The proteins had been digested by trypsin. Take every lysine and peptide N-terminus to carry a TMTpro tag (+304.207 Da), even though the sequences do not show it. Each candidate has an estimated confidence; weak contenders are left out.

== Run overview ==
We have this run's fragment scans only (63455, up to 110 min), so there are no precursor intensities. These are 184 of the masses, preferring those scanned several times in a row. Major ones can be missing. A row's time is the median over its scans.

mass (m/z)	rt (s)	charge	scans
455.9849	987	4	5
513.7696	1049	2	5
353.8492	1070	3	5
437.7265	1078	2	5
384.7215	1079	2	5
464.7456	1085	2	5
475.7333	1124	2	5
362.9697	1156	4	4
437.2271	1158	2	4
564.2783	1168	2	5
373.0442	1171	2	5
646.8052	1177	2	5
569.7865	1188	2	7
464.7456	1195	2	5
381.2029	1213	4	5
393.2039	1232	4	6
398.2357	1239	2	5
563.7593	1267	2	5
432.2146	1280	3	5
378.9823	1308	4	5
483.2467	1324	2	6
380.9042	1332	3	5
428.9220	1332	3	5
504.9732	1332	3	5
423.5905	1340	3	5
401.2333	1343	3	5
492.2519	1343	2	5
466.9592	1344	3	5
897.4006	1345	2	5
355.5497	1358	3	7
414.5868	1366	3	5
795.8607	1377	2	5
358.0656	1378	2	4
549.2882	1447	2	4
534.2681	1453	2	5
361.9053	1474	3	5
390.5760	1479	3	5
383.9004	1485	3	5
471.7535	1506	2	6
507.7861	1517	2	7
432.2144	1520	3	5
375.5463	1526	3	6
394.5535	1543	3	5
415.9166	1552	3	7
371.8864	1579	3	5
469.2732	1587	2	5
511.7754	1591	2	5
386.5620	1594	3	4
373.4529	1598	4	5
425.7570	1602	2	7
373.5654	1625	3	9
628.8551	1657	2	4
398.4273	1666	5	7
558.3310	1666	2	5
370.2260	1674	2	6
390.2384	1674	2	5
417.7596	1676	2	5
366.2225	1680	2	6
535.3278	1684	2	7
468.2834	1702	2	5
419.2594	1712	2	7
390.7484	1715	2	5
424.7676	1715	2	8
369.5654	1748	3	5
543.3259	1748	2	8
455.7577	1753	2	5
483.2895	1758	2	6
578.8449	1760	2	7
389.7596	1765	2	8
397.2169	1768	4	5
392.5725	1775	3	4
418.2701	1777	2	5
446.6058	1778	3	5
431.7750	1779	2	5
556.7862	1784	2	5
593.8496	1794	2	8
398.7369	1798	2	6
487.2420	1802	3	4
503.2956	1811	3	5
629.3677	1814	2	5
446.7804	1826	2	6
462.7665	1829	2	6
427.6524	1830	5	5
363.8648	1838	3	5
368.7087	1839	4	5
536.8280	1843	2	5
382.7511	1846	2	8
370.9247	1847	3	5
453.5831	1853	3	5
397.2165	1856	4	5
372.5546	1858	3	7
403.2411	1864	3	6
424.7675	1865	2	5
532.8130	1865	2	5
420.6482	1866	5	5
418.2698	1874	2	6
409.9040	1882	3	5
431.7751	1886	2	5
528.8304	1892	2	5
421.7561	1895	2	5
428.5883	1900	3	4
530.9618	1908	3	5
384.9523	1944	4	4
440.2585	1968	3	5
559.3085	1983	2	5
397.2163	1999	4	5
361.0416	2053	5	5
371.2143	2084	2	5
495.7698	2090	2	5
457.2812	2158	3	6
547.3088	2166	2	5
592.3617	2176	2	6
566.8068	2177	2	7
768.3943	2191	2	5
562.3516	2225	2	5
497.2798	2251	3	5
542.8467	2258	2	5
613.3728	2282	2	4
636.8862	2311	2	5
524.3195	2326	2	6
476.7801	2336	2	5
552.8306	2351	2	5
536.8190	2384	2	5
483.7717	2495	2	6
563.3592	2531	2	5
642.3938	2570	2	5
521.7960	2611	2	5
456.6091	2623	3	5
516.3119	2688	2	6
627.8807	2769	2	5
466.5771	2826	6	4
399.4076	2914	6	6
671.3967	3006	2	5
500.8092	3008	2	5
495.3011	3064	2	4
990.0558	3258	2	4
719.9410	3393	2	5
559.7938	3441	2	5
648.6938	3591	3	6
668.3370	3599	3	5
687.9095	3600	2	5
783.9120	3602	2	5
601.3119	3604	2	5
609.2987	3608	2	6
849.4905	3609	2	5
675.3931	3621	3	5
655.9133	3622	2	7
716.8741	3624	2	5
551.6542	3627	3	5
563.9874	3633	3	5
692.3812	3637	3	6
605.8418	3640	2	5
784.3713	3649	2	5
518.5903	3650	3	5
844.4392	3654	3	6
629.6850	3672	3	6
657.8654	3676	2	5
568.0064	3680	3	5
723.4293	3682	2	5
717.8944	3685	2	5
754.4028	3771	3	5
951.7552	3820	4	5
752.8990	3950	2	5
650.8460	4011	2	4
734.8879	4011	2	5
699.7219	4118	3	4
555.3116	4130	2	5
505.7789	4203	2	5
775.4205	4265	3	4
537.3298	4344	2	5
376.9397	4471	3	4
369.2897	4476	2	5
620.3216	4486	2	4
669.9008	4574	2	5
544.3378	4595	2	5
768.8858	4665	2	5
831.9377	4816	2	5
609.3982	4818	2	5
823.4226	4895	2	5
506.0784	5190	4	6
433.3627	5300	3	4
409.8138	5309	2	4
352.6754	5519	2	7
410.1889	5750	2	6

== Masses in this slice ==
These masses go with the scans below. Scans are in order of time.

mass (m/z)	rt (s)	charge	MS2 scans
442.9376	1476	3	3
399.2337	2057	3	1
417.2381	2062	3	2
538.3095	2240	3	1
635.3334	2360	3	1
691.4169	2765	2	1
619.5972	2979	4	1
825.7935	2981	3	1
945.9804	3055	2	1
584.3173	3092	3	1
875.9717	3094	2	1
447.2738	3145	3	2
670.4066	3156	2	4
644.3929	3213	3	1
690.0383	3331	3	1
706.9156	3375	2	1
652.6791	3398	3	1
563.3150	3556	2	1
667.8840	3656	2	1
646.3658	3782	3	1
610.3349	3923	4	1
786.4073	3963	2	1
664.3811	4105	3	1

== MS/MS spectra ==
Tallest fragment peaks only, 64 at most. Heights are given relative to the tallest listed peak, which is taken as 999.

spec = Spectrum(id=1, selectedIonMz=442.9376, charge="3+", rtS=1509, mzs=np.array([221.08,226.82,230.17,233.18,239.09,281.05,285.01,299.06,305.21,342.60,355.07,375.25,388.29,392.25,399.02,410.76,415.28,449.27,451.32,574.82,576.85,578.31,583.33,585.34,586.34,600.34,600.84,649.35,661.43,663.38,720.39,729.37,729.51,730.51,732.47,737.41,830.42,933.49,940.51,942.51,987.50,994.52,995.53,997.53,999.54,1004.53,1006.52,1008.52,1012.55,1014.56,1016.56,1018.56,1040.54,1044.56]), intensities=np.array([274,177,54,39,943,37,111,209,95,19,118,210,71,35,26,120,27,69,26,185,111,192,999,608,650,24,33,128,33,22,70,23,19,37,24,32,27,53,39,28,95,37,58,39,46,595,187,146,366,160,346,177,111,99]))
Ion assignments:
y4^2: 375.25
b1 +S: 392.25
b2 +G: 449.27
b3 +E: 578.31
b4 +A: 649.35
b5 +A: 720.39
b6^2 +K: 576.85
y3-NH3: 661.43
y4-NH3: 732.47
intact tag: 305.21
Matches:
  SGEAAKR - strong

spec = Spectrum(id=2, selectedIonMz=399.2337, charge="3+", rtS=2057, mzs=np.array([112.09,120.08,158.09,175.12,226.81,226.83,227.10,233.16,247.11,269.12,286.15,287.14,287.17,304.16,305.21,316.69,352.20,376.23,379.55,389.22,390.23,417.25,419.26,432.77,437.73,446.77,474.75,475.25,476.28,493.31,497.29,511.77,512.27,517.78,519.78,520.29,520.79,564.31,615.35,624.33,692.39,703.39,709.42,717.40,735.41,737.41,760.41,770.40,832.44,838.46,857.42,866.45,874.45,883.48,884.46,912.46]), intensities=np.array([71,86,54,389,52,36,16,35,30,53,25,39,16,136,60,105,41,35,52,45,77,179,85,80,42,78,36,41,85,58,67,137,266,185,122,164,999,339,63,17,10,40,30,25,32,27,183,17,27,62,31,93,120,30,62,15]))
Ion assignments:
y1 +R: 175.12
y2 +E: 304.16
y3 +I: 417.25
y4 +F: 564.31
y6^2 +GR: 389.22
b1 +N: 419.26
b2 +G: 476.28
b3^2 +R: 316.69
b4^2 +F: 390.23
b5^2 +I: 446.77
y1-NH3: 158.09
y2-H2O: 286.15
y2-NH3: 287.14
y5-NH3: 703.39
y5-NH3^2: 352.20
y6-NH3: 760.41
b3-NH3: 615.35
R-NH3 immonium: 112.09
F immonium: 120.08
intact tag: 305.21
Matches:
  NGRFIER - very strong

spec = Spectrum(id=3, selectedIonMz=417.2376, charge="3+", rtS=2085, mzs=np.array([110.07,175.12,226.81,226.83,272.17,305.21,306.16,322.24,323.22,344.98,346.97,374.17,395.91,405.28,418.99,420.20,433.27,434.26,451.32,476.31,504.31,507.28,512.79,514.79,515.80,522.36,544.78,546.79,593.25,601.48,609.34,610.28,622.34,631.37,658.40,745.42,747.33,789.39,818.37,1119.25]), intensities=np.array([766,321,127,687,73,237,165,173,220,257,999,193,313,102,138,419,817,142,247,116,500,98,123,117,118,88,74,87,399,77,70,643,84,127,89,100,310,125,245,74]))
Ion assignments: nothing assigned
Matches: unassigned

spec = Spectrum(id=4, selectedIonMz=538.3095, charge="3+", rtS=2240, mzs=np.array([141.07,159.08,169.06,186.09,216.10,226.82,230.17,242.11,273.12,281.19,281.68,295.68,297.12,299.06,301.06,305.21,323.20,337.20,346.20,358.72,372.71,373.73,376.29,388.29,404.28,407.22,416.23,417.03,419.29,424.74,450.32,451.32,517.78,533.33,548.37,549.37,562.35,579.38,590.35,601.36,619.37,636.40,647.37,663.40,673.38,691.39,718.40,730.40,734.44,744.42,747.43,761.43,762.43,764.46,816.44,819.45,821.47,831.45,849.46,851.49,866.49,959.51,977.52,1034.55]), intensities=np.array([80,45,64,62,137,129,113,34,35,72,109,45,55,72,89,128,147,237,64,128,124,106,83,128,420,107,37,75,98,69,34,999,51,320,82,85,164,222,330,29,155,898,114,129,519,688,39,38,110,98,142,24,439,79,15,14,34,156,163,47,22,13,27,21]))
Ion assignments:
y1 +K: 451.32
y2 +Q: 579.38
y3 +G: 636.40
y4 +Q: 764.46
y5 +S: 851.49
b1 +V: 404.28
b2 +E: 533.33
b3 +G: 590.35
b4 +T: 691.39
b5 +A: 762.43
b6 +S: 849.46
b7 +Q: 977.52
b8 +G: 1034.55
y2-NH3^2: 281.68
y3-NH3: 619.37
y4-NH3: 747.43
b4-H2O: 673.38
b5-H2O: 744.42
b6-H2O: 831.45
b7-H2O: 959.51
a1: 376.29
a3: 562.35
a4: 663.40
a5: 734.44
a6: 821.47
internal-GT-H2O: 141.07
internal-GT: 159.08
internal-QG: 186.09
internal-SQ: 216.10
internal-SQG: 273.12
intact tag: 305.21
Matches:
  VEGTASQGQK - very strong

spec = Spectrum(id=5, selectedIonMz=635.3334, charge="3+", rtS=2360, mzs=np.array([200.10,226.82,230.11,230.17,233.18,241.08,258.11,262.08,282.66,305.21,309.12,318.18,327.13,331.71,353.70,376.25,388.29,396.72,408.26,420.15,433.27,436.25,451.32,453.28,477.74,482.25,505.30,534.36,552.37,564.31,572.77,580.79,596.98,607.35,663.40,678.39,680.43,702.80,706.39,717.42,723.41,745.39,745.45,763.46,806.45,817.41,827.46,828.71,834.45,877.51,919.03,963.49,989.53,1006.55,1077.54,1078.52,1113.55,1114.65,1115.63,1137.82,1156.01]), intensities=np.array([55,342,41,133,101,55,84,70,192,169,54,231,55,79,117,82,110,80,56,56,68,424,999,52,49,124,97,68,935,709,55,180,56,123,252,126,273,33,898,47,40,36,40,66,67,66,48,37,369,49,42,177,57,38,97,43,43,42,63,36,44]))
Ion assignments:
y1 +K: 451.32
y2 +T: 552.37
y3 +Q: 680.43
y4 +M(ox): 827.46
b1 +M: 436.25
b2 +Q: 564.31
b4 +AA: 706.39
b5 +Q: 834.45
b6 +E: 963.49
b7 +N: 1077.54
y2-H2O: 534.36
y3-NH3: 663.40
y3-H2O^2: 331.71
y4-CH4SO: 763.46
y5-CH4SO: 877.51
y6-CH4SO: 1006.55
b5-NH3: 817.41
a1: 408.26
a3: 607.35
a4: 678.39
a5: 806.45
internal-QA: 200.10
internal-QT: 230.11
internal-QE: 258.11
internal-NM(ox): 262.08
intact tag: 305.21
Matches:
  MQAAQENM(ox)QTK - very strong

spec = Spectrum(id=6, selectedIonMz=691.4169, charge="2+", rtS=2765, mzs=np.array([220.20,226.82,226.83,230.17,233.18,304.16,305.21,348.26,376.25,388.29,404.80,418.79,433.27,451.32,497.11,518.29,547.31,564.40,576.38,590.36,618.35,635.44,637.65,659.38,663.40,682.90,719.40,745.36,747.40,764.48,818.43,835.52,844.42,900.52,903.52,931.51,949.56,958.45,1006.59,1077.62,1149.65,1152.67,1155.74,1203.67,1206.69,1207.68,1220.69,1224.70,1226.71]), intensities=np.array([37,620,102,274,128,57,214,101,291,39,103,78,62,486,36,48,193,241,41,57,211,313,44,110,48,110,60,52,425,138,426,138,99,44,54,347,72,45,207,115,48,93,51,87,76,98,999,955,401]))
Ion assignments:
y1 +K: 451.32
y2 +L: 564.40
y3 +A: 635.44
y4 +E: 764.48
y5 +A: 835.52
y6 +N: 949.56
y7 +G: 1006.59
b1 +A: 376.25
b2 +G: 433.27
b3 +N: 547.31
b4 +A: 618.35
b5 +E: 747.40
b6 +A: 818.43
b7 +L: 931.51
a1: 348.26
a4: 590.36
a5: 719.40
a7: 903.52
parent-NH3^2: 682.90
intact tag: 305.21
Matches:
  AGNAEALK - very strong

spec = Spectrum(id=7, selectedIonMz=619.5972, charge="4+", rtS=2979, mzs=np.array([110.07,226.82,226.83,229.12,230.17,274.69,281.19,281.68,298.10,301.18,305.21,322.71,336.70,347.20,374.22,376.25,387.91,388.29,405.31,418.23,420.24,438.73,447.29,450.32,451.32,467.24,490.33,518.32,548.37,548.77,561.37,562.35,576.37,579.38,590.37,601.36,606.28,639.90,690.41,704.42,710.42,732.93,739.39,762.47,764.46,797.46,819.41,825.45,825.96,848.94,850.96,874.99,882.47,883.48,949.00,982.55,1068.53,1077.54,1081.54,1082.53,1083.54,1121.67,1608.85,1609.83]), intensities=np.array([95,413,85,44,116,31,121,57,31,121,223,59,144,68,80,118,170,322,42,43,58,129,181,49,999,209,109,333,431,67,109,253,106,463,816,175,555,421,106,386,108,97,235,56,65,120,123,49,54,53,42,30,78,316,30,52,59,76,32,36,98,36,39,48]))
Ion assignments:
y1 +K: 451.32
y2 +Q: 579.38
y3 +M: 710.42
y4 +D: 825.45
y5 +G: 882.47
y7 +GE: 1068.53
b1 +A: 376.25
b2 +A: 447.29
b3 +A: 518.32
b5 +TA: 690.41
b7^2 +GK: 590.37
b8^2 +V: 639.90
b9^2 +E: 704.42
b10^2 +G: 732.93
b11^2 +E: 797.46
b12^2 +G: 825.96
b13^2 +D: 883.48
b14^2 +M: 949.00
y2-H2O: 561.37
y2-NH3: 562.35
y2-NH3^2: 281.68
y3-NH3^2: 347.20
b4-H2O: 601.36
a3: 490.33
internal-VE: 229.12
intact tag: 305.21
Matches:
  AAATAGKVEGEGDMQK - very strong

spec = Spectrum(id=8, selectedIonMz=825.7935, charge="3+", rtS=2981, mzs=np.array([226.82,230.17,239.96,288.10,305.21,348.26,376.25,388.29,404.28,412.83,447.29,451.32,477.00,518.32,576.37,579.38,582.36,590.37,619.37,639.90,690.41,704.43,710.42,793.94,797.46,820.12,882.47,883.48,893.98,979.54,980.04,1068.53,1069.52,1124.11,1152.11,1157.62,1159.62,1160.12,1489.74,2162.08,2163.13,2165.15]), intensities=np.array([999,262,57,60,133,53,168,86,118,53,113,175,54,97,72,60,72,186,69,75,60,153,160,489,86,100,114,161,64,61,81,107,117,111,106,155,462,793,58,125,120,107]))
Same neutral mass as scan 7, at another charge and at about the same time. Shared peaks include that scan's b9^2, b11^2, b13^2, y1, y2, y3, y5 and y7.
Ion assignments:
y1 +K: 451.32
y2 +Q: 579.38
y3 +M: 710.42
y5 +GD: 882.47
y7 +GE: 1068.53
y13^2: 979.54
b1 +A: 376.25
b2 +A: 447.29
b3 +A: 518.32
b4 +T: 619.37
b5 +A: 690.41
b7^2 +GK: 590.37
b8^2 +V: 639.90
b9^2 +E: 704.43
b11^2 +GE: 797.46
b13^2 +GD: 883.48
a1: 348.26
parent-NH3^3: 820.12
intact tag: 305.21
y13^2 M+1: 980.04
Matches:
  AAATAGKVEGEGDMQK - very strong

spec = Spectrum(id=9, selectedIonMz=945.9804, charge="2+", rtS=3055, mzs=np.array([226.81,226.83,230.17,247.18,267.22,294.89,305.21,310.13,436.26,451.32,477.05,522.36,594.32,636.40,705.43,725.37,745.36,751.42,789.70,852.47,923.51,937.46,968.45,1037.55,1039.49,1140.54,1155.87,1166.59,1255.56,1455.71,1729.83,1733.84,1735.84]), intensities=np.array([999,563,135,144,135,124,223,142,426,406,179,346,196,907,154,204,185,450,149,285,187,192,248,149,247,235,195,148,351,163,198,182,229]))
Ion assignments:
y1 +K: 451.32
y2 +A: 522.36
y3 +N: 636.40
y4 +N(deam): 751.42
y5 +T: 852.47
y6 +A: 923.51
y7 +N: 1037.55
y8 +E: 1166.59
y11 +SAM: 1455.71
b1 +M: 436.26
b3 +SA: 594.32
b4 +M: 725.37
b6 +EN: 968.45
b7 +A: 1039.49
b8 +T: 1140.54
b9 +N(deam): 1255.56
parent-NH3^2: 937.46
intact tag: 305.21
Matches:
  MSAMENATN(deam)NAK - very strong

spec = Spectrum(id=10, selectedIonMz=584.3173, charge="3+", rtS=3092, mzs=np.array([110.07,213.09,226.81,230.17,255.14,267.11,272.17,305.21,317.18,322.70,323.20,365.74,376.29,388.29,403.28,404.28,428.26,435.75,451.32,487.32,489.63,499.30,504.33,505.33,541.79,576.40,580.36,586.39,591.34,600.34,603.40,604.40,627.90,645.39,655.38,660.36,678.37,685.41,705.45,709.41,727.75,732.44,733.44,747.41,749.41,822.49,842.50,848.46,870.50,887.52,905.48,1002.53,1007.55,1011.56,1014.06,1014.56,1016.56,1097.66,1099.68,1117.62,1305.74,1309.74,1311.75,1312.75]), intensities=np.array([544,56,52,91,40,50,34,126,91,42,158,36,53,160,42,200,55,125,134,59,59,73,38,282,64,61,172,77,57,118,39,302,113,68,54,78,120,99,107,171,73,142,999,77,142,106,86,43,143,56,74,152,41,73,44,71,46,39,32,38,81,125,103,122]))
Ion assignments:
y2 +PR: 272.17
y4 +GV: 428.26
y5 +A: 499.30
y6 +T: 600.34
y7 +F: 747.41
y8 +T: 848.46
y9 +G: 905.48
y10 +P: 1002.53
b3 +TQG: 591.34
b4 +S: 678.37
b5 +A: 749.41
y2-NH3: 255.14
b4-H2O: 660.36
intact tag: 305.21
Matches:
  TQGSAPGTFTAGVPR - strong
Looks chimeric with: VTVEHPDKLEEK [z=4] - y1 451.32, b2 505.33, y2 580.36, b3 604.40, y3 709.41, b4 733.44, y4 822.49, b5 870.50

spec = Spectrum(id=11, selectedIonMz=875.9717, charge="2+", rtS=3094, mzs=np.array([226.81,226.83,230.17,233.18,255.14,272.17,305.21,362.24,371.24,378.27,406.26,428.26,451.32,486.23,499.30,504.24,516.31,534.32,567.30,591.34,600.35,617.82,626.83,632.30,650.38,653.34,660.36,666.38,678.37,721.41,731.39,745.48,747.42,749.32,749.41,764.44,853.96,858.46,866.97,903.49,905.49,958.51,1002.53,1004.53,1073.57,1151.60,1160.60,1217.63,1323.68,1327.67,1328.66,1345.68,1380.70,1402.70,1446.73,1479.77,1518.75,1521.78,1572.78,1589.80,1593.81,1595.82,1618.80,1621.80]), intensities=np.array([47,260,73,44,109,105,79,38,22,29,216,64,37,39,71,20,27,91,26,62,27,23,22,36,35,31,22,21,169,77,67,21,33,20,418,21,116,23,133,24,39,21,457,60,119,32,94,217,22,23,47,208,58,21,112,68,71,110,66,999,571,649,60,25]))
The same neutral mass as scan 10, in a different charge state and at about the same time. Recurring here: scan 10's b5, y2, y4, y5, y6, y7, y9 and y10.
Ion assignments:
y2 +PR: 272.17
y3 +V: 371.24
y4 +G: 428.26
y5 +A: 499.30
y6 +T: 600.35
y7 +F: 747.42
y9 +GT: 905.49
y10 +P: 1002.53
y11 +A: 1073.57
y12 +S: 1160.60
y13 +G: 1217.63
y14 +Q: 1345.68
b1 +T: 406.26
b2 +Q: 534.32
b3 +G: 591.34
b4 +S: 678.37
b5 +A: 749.41
b7 +PG: 903.49
b8 +T: 1004.53
b9 +F: 1151.60
b11 +TA: 1323.68
b12 +G: 1380.70
b13 +V: 1479.77
y2-NH3: 255.14
y14-H2O: 1327.67
y14-NH3: 1328.66
b2-H2O: 516.31
b4-H2O: 660.36
b5-H2O: 731.39
a1: 378.27
a4: 650.38
a5: 721.41
parent-H2O^2: 866.97
internal-PGTFT: 504.24
intact tag: 305.21
Matches:
  TQGSAPGTFTAGVPR - very strong

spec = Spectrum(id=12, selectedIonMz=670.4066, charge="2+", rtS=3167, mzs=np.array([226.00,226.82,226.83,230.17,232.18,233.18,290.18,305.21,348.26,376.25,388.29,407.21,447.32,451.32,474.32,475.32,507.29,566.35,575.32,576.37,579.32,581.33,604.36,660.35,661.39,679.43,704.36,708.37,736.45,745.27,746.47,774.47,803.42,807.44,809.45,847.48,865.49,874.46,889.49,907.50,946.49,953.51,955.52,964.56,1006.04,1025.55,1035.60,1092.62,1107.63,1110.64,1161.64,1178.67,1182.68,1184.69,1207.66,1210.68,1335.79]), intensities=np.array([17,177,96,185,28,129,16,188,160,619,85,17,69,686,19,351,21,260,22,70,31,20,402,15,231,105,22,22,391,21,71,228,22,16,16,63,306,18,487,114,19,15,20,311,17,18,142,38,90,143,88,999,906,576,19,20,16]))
Ion assignments:
y1 +K: 451.32
y2 +D: 566.35
y3 +L: 679.43
y4 +G: 736.45
y5 +E: 865.49
y6 +V: 964.56
b1 +A: 376.25
b2 +V: 475.32
b3 +E: 604.36
b4 +G: 661.39
b5 +L: 774.47
b6 +D: 889.49
y5-H2O: 847.48
a1: 348.26
a2: 447.32
a3: 576.37
a5: 746.47
intact tag: 305.21
Matches:
  AVEGLDK - very strong

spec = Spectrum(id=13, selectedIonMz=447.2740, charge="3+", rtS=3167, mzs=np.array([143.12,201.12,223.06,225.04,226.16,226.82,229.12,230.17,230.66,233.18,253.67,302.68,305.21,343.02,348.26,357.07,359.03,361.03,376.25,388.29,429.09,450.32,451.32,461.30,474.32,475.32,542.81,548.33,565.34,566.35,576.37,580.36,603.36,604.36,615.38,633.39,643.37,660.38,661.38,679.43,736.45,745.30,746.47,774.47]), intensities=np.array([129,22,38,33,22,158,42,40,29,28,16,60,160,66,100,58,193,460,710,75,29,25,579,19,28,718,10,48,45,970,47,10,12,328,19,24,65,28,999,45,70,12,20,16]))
Same neutral mass as scan 12, in a different charge state and at about the same time. The peaks in common include that scan's b2, b3, b4, b5, y1, y2, y3 and y4.
Ion assignments:
y1 +K: 451.32
y1^2: 226.16
y2 +D: 566.35
y3 +L: 679.43
y4 +G: 736.45
b1 +A: 376.25
b2 +V: 475.32
b3 +E: 604.36
b4 +G: 661.38
b5 +L: 774.47
y2-H2O: 548.33
b4-H2O: 643.37
a1: 348.26
a3: 576.37
a4: 633.39
a5: 746.47
internal-VE-CO: 201.12
internal-VE: 229.12
intact tag: 305.21
Matches:
  AVEGLDK - very strong

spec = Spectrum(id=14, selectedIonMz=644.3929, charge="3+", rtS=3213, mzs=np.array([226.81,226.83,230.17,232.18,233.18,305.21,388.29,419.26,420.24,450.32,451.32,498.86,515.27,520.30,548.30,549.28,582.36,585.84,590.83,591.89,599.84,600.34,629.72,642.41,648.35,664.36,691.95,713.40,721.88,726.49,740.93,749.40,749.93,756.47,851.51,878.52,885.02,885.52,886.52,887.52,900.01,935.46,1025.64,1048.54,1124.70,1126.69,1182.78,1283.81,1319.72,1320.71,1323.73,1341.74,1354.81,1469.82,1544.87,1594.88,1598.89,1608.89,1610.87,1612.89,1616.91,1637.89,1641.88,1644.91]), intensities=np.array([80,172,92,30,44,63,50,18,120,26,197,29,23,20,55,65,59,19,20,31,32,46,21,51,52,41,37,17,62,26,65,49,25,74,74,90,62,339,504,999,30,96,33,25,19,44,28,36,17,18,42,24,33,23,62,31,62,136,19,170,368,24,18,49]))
Ion assignments:
y1 +K: 451.32
y3^2 +LK: 498.86
y5 +GE: 1182.78
y5^2: 591.89
y6 +T: 1283.81
y6^2: 642.41
y7^2 +V: 691.95
y8^2 +E: 756.47
b1 +D: 420.24
b2 +E: 549.28
b3 +V: 648.35
b4 +T: 749.40
b6 +GE: 935.46
b7 +L: 1048.54
b8^2 +K: 740.93
intact tag: 305.21
Matches:
  DEVTGELKK - very strong

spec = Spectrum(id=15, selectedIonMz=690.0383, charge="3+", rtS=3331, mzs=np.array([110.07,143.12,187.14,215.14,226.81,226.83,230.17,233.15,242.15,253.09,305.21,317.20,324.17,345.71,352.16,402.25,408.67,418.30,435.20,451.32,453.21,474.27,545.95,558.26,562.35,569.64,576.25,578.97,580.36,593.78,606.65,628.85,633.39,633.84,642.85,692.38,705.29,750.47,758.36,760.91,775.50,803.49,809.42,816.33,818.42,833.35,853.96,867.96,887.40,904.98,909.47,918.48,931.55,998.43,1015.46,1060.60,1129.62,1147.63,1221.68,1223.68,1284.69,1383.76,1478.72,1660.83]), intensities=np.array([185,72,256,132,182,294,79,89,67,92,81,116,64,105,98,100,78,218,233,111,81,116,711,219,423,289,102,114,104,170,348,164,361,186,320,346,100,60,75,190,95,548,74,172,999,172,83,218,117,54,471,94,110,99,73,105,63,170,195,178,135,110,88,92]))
Ion assignments:
y2 +IT: 233.15
b1 +I: 418.30
b3 +SG: 562.35
b4 +A: 633.39
b6 +GI: 803.49
b7 +Q: 931.55
b8 +E: 1060.60
b9 +S: 1147.63
b10 +H: 1284.69
b10^2: 642.85
b11 +V: 1383.76
b11^2: 692.38
b12^2 +H: 760.91
b13^2 +D: 818.42
b14^2 +V: 867.96
b15^2 +T: 918.48
y2-H2O: 215.14
b9-H2O: 1129.62
b10-H2O^2: 633.84
b13-H2O^2: 809.42
b15-H2O^2: 909.47
a6: 775.50
internal-IQ: 242.15
internal-HD: 253.09
internal-SHV: 324.17
internal-VHD: 352.16
internal-ESHV: 453.21
H immonium: 110.07
intact tag: 305.21
Matches:
  ISGAGIQESHVHDVTIT - very strong

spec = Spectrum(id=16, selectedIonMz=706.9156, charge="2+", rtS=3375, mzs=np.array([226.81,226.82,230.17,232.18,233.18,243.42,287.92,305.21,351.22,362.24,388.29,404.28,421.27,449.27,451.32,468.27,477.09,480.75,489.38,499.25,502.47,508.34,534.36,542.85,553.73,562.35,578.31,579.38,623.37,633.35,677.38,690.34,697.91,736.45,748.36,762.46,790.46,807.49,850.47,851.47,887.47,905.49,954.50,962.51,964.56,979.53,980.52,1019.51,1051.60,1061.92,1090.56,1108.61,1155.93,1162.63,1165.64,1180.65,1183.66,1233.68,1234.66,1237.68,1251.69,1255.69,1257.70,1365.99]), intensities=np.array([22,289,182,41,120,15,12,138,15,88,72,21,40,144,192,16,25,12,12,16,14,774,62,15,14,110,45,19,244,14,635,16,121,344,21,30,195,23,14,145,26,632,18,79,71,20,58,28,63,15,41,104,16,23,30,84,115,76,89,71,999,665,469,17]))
Ion assignments:
y1 +K: 451.32
y2 +G: 508.34
y3 +D: 623.37
y4 +I: 736.45
y5 +D: 851.47
y6 +L: 964.56
y7 +S: 1051.60
b1 +G: 362.24
b2 +S: 449.27
b3 +L: 562.35
b4 +D: 677.38
b5 +I: 790.46
b6 +D: 905.49
b7 +G: 962.51
b6-H2O: 887.47
a2: 421.27
a3: 534.36
a5: 762.46
parent-H2O^2: 697.91
intact tag: 305.21
Matches:
  GSLDIDGK - very strong

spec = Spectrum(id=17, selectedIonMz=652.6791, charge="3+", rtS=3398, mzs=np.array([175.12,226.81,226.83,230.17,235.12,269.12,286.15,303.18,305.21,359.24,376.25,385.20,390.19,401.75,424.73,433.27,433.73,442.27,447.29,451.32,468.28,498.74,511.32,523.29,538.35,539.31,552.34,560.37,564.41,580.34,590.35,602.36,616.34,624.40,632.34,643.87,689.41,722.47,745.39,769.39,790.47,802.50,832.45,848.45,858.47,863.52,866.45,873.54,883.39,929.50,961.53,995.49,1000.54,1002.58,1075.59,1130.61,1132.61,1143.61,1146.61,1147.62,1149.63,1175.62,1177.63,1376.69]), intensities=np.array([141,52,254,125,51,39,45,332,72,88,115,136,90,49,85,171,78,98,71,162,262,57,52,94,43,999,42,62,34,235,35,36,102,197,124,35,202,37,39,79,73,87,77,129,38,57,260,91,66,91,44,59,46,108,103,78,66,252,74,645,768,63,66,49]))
Ion assignments:
y1 +R: 175.12
y3 +AL: 359.24
y6 +GTD: 632.34
y7 +H: 769.39
y7^2: 385.20
y8 +P: 866.45
y8^2: 433.73
y9 +E: 995.49
y13: 1376.69
b1 +Q: 433.27
b2 +F: 580.34
b5 +PNG: 848.45
b6 +I: 961.53
a2: 552.34
internal-PNG: 269.12
intact tag: 305.21
Matches:
  QFPNGIEPHGTDALR - very strong
Looks chimeric with: AALELAEQR [z=2] - y2 303.18, b2 447.29, b3 560.37, y5 616.34, b4 689.41, b5 802.50, y7 858.47, b6 873.54, y8 929.50, b7 1002.58

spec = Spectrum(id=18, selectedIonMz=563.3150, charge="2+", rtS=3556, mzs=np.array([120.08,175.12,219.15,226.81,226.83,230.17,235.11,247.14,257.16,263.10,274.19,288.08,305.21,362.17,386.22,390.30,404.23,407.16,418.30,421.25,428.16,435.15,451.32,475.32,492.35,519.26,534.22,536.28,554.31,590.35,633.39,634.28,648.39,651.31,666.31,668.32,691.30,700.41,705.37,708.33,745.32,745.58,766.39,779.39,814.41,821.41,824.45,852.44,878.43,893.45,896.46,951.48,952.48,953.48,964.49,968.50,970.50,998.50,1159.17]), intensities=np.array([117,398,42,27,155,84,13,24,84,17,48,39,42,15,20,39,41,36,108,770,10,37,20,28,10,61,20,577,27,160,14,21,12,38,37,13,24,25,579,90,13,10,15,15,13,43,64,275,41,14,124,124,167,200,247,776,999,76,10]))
Ion assignments:
y1 +R: 175.12
y2 +V: 274.19
y3 +F: 421.25
y4 +D: 536.28
y5 +D: 651.31
y6 +G: 708.33
b1 +L: 418.30
b2 +G: 475.32
b3 +D: 590.35
b4 +D: 705.37
b5 +F: 852.44
y2-NH3: 257.16
y3-NH3: 404.23
y4-NH3: 519.26
y5-NH3: 634.28
y6-NH3: 691.30
a1: 390.30
a5: 824.45
parent-H2O^2: 554.31
internal-FV-CO: 219.15
internal-DF-CO: 235.11
internal-FV: 247.14
internal-DF: 263.10
internal-GDD: 288.08
internal-DFV: 362.17
internal-GDDF: 435.15
F immonium: 120.08
intact tag: 305.21
Matches:
  LGDDFVR - very strong

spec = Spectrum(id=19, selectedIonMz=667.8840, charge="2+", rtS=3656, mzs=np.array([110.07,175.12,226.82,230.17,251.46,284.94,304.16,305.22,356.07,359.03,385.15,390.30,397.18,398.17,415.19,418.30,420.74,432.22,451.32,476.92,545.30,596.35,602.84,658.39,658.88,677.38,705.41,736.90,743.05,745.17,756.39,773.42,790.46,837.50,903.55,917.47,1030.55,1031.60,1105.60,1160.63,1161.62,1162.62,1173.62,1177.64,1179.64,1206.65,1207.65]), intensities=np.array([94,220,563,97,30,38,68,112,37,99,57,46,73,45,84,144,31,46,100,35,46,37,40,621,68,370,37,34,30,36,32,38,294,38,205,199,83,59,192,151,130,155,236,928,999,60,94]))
Ion assignments:
y1 +R: 175.12
y2 +E: 304.16
y3 +Q: 432.22
y4 +I: 545.30
y5 +L: 658.39
y6 +D: 773.42
y8 +GS: 917.47
b1 +L: 418.30
b4 +GSD: 677.38
b5 +L: 790.46
b6 +I: 903.55
b7 +Q: 1031.60
y3-NH3: 415.19
y6-NH3: 756.39
a1: 390.30
parent-H2O^2: 658.88
intact tag: 305.22
Matches:
  LGSDLIQER - very strong

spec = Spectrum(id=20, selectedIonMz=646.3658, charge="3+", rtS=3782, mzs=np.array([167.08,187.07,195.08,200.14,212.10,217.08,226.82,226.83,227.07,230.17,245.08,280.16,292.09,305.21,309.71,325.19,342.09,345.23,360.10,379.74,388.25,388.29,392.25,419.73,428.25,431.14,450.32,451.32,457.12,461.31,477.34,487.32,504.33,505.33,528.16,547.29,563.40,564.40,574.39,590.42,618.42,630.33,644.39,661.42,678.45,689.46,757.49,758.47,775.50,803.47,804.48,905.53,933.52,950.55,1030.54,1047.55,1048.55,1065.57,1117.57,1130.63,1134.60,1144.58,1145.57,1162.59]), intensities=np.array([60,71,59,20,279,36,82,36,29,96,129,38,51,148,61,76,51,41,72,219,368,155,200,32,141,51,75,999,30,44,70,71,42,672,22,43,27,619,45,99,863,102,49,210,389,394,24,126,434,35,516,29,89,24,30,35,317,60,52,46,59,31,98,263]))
Ion assignments:
y1 +K: 451.32
y2 +L: 564.40
y3 +N: 678.45
y4 +P: 775.50
y4^2: 388.25
b1 +S: 392.25
b2 +L: 505.33
b3 +I: 618.42
b4 +A: 689.46
b5 +D: 804.48
b6 +E: 933.52
b7 +D: 1048.55
b8 +N: 1162.59
y3-NH3: 661.42
y4-H2O: 757.49
y4-NH3: 758.47
y4-NH3^2: 379.74
b2-H2O: 487.32
b7-H2O: 1030.54
b8-H2O: 1144.58
b8-NH3: 1145.57
a2: 477.34
a3: 590.42
a6: 905.53
a8: 1134.60
internal-AD: 187.07
internal-NP: 212.10
internal-DE-CO: 217.08
internal-DE-H2O: 227.07
internal-DE: 245.08
internal-PNL: 325.19
internal-DED-H2O: 342.09
internal-DED: 360.10
internal-ADED: 431.14
intact tag: 305.21
Matches:
  SLIADEDNPNLK - very strong

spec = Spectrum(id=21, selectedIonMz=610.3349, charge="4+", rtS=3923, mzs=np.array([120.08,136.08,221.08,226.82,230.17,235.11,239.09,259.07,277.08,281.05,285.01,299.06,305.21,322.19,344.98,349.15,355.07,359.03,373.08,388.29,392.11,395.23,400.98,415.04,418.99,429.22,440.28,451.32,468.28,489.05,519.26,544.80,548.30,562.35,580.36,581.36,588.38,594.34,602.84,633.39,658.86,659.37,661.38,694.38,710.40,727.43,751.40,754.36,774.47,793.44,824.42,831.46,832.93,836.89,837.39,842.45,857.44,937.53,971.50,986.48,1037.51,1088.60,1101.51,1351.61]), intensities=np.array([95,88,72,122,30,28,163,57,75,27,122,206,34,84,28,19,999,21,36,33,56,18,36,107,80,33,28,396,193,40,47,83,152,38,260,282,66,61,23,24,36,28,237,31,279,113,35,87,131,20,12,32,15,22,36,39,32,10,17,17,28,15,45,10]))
Ion assignments:
y1 +K: 451.32
y2 +H: 588.38
y4 +NE: 831.46
y7 +SGL: 1088.60
y7^2: 544.80
y8^2 +V: 594.34
y9^2 +E: 658.86
y10^2 +A: 694.38
y11^2 +N: 751.40
y12^2 +Y: 832.93
b3 +GGE: 548.30
b4 +I: 661.38
b5 +I: 774.47
b6 +Y: 937.53
y12-NH3^2: 824.42
a4: 633.39
internal-YNA: 349.15
Y immonium: 136.08
intact tag: 305.21
Matches:
  GGEIIYNAEVSGLNEHK - very strong
Looks chimeric with: YLEM(ox)EDFEK [z=3] - y2 580.36, b2 581.36, b3 710.40, y3 727.43, y4 842.45, b4 857.44, y5 971.50, b5 986.48, b6 1101.51

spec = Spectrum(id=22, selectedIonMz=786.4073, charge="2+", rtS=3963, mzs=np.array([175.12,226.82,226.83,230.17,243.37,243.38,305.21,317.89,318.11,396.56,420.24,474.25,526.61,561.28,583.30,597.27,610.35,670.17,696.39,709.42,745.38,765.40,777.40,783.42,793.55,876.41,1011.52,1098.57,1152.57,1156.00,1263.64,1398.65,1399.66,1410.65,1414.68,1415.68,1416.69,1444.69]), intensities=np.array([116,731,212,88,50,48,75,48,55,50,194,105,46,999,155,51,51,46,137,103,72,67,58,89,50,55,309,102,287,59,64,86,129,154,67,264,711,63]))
Ion assignments:
y1 +R: 175.12
y4 +PMA: 474.25
y5 +S: 561.28
y8 +SID: 876.41
y10 +YI: 1152.57
b1 +D: 420.24
b2 +Y: 583.30
b3 +I: 696.39
b4 +S: 783.42
b6 +ID: 1011.52
b7 +S: 1098.57
parent-H2O^2: 777.40
intact tag: 305.21
Matches:
  DYISIDSPMAR - very strong

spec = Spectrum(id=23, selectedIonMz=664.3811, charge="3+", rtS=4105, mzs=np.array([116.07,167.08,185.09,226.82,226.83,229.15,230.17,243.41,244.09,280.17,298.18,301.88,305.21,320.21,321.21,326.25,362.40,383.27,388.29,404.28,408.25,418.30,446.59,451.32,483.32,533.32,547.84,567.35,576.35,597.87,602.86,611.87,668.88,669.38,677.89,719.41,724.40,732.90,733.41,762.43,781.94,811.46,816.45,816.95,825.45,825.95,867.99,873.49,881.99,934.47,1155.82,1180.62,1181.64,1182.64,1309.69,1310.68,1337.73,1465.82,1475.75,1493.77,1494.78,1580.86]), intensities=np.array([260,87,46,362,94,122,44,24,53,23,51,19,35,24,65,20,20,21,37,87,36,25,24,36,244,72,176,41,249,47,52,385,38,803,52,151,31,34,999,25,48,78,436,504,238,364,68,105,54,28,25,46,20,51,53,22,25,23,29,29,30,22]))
Ion assignments:
y1 +P: 116.07
y2 +L: 229.15
b1 +V: 404.28
b2 +E: 533.32
b3^2 +K: 483.32
b4^2 +E: 547.84
b5^2 +G: 576.35
b6^2 +A: 611.87
b7^2 +D: 669.38
b8 +Q: 1465.82
b8^2: 733.41
b9^2 +P: 781.94
b10^2 +S: 825.45
b11^2 +I: 881.99
b5-H2O^2: 567.35
b6-H2O^2: 602.86
b8-H2O^2: 724.40
b10-H2O^2: 816.45
internal-PS-H2O: 167.08
internal-PS: 185.09
internal-DQ: 244.09
internal-PSI-H2O: 280.17
internal-PSI: 298.18
intact tag: 305.21
b10-H2O^2 M+1: 816.95
b10^2 M+1: 825.95
Matches:
  VEKEGADQPSILP - very strong

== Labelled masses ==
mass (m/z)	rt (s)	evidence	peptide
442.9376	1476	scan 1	SGEAAKR
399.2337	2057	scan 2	NGRFIER
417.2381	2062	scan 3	unassigned
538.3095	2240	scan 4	VEGTASQGQK
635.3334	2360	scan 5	MQAAQENM(ox)QTK
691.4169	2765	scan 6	AGNAEALK
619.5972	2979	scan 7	AAATAGKVEGEGDMQK
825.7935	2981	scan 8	AAATAGKVEGEGDMQK
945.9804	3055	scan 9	MSAMENATN(deam)NAK
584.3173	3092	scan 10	TQGSAPGTFTAGVPR
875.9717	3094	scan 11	TQGSAPGTFTAGVPR
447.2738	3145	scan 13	AVEGLDK
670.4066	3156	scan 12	AVEGLDK
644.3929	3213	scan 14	DEVTGELKK
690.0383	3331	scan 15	ISGAGIQESHVHDVTIT
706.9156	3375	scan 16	GSLDIDGK
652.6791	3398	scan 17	QFPNGIEPHGTDALR
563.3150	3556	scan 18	LGDDFVR
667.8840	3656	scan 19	LGSDLIQER
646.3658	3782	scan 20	SLIADEDNPNLK
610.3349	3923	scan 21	GGEIIYNAEVSGLNEHK
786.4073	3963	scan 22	DYISIDSPMAR
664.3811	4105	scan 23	VEKEGADQPSILP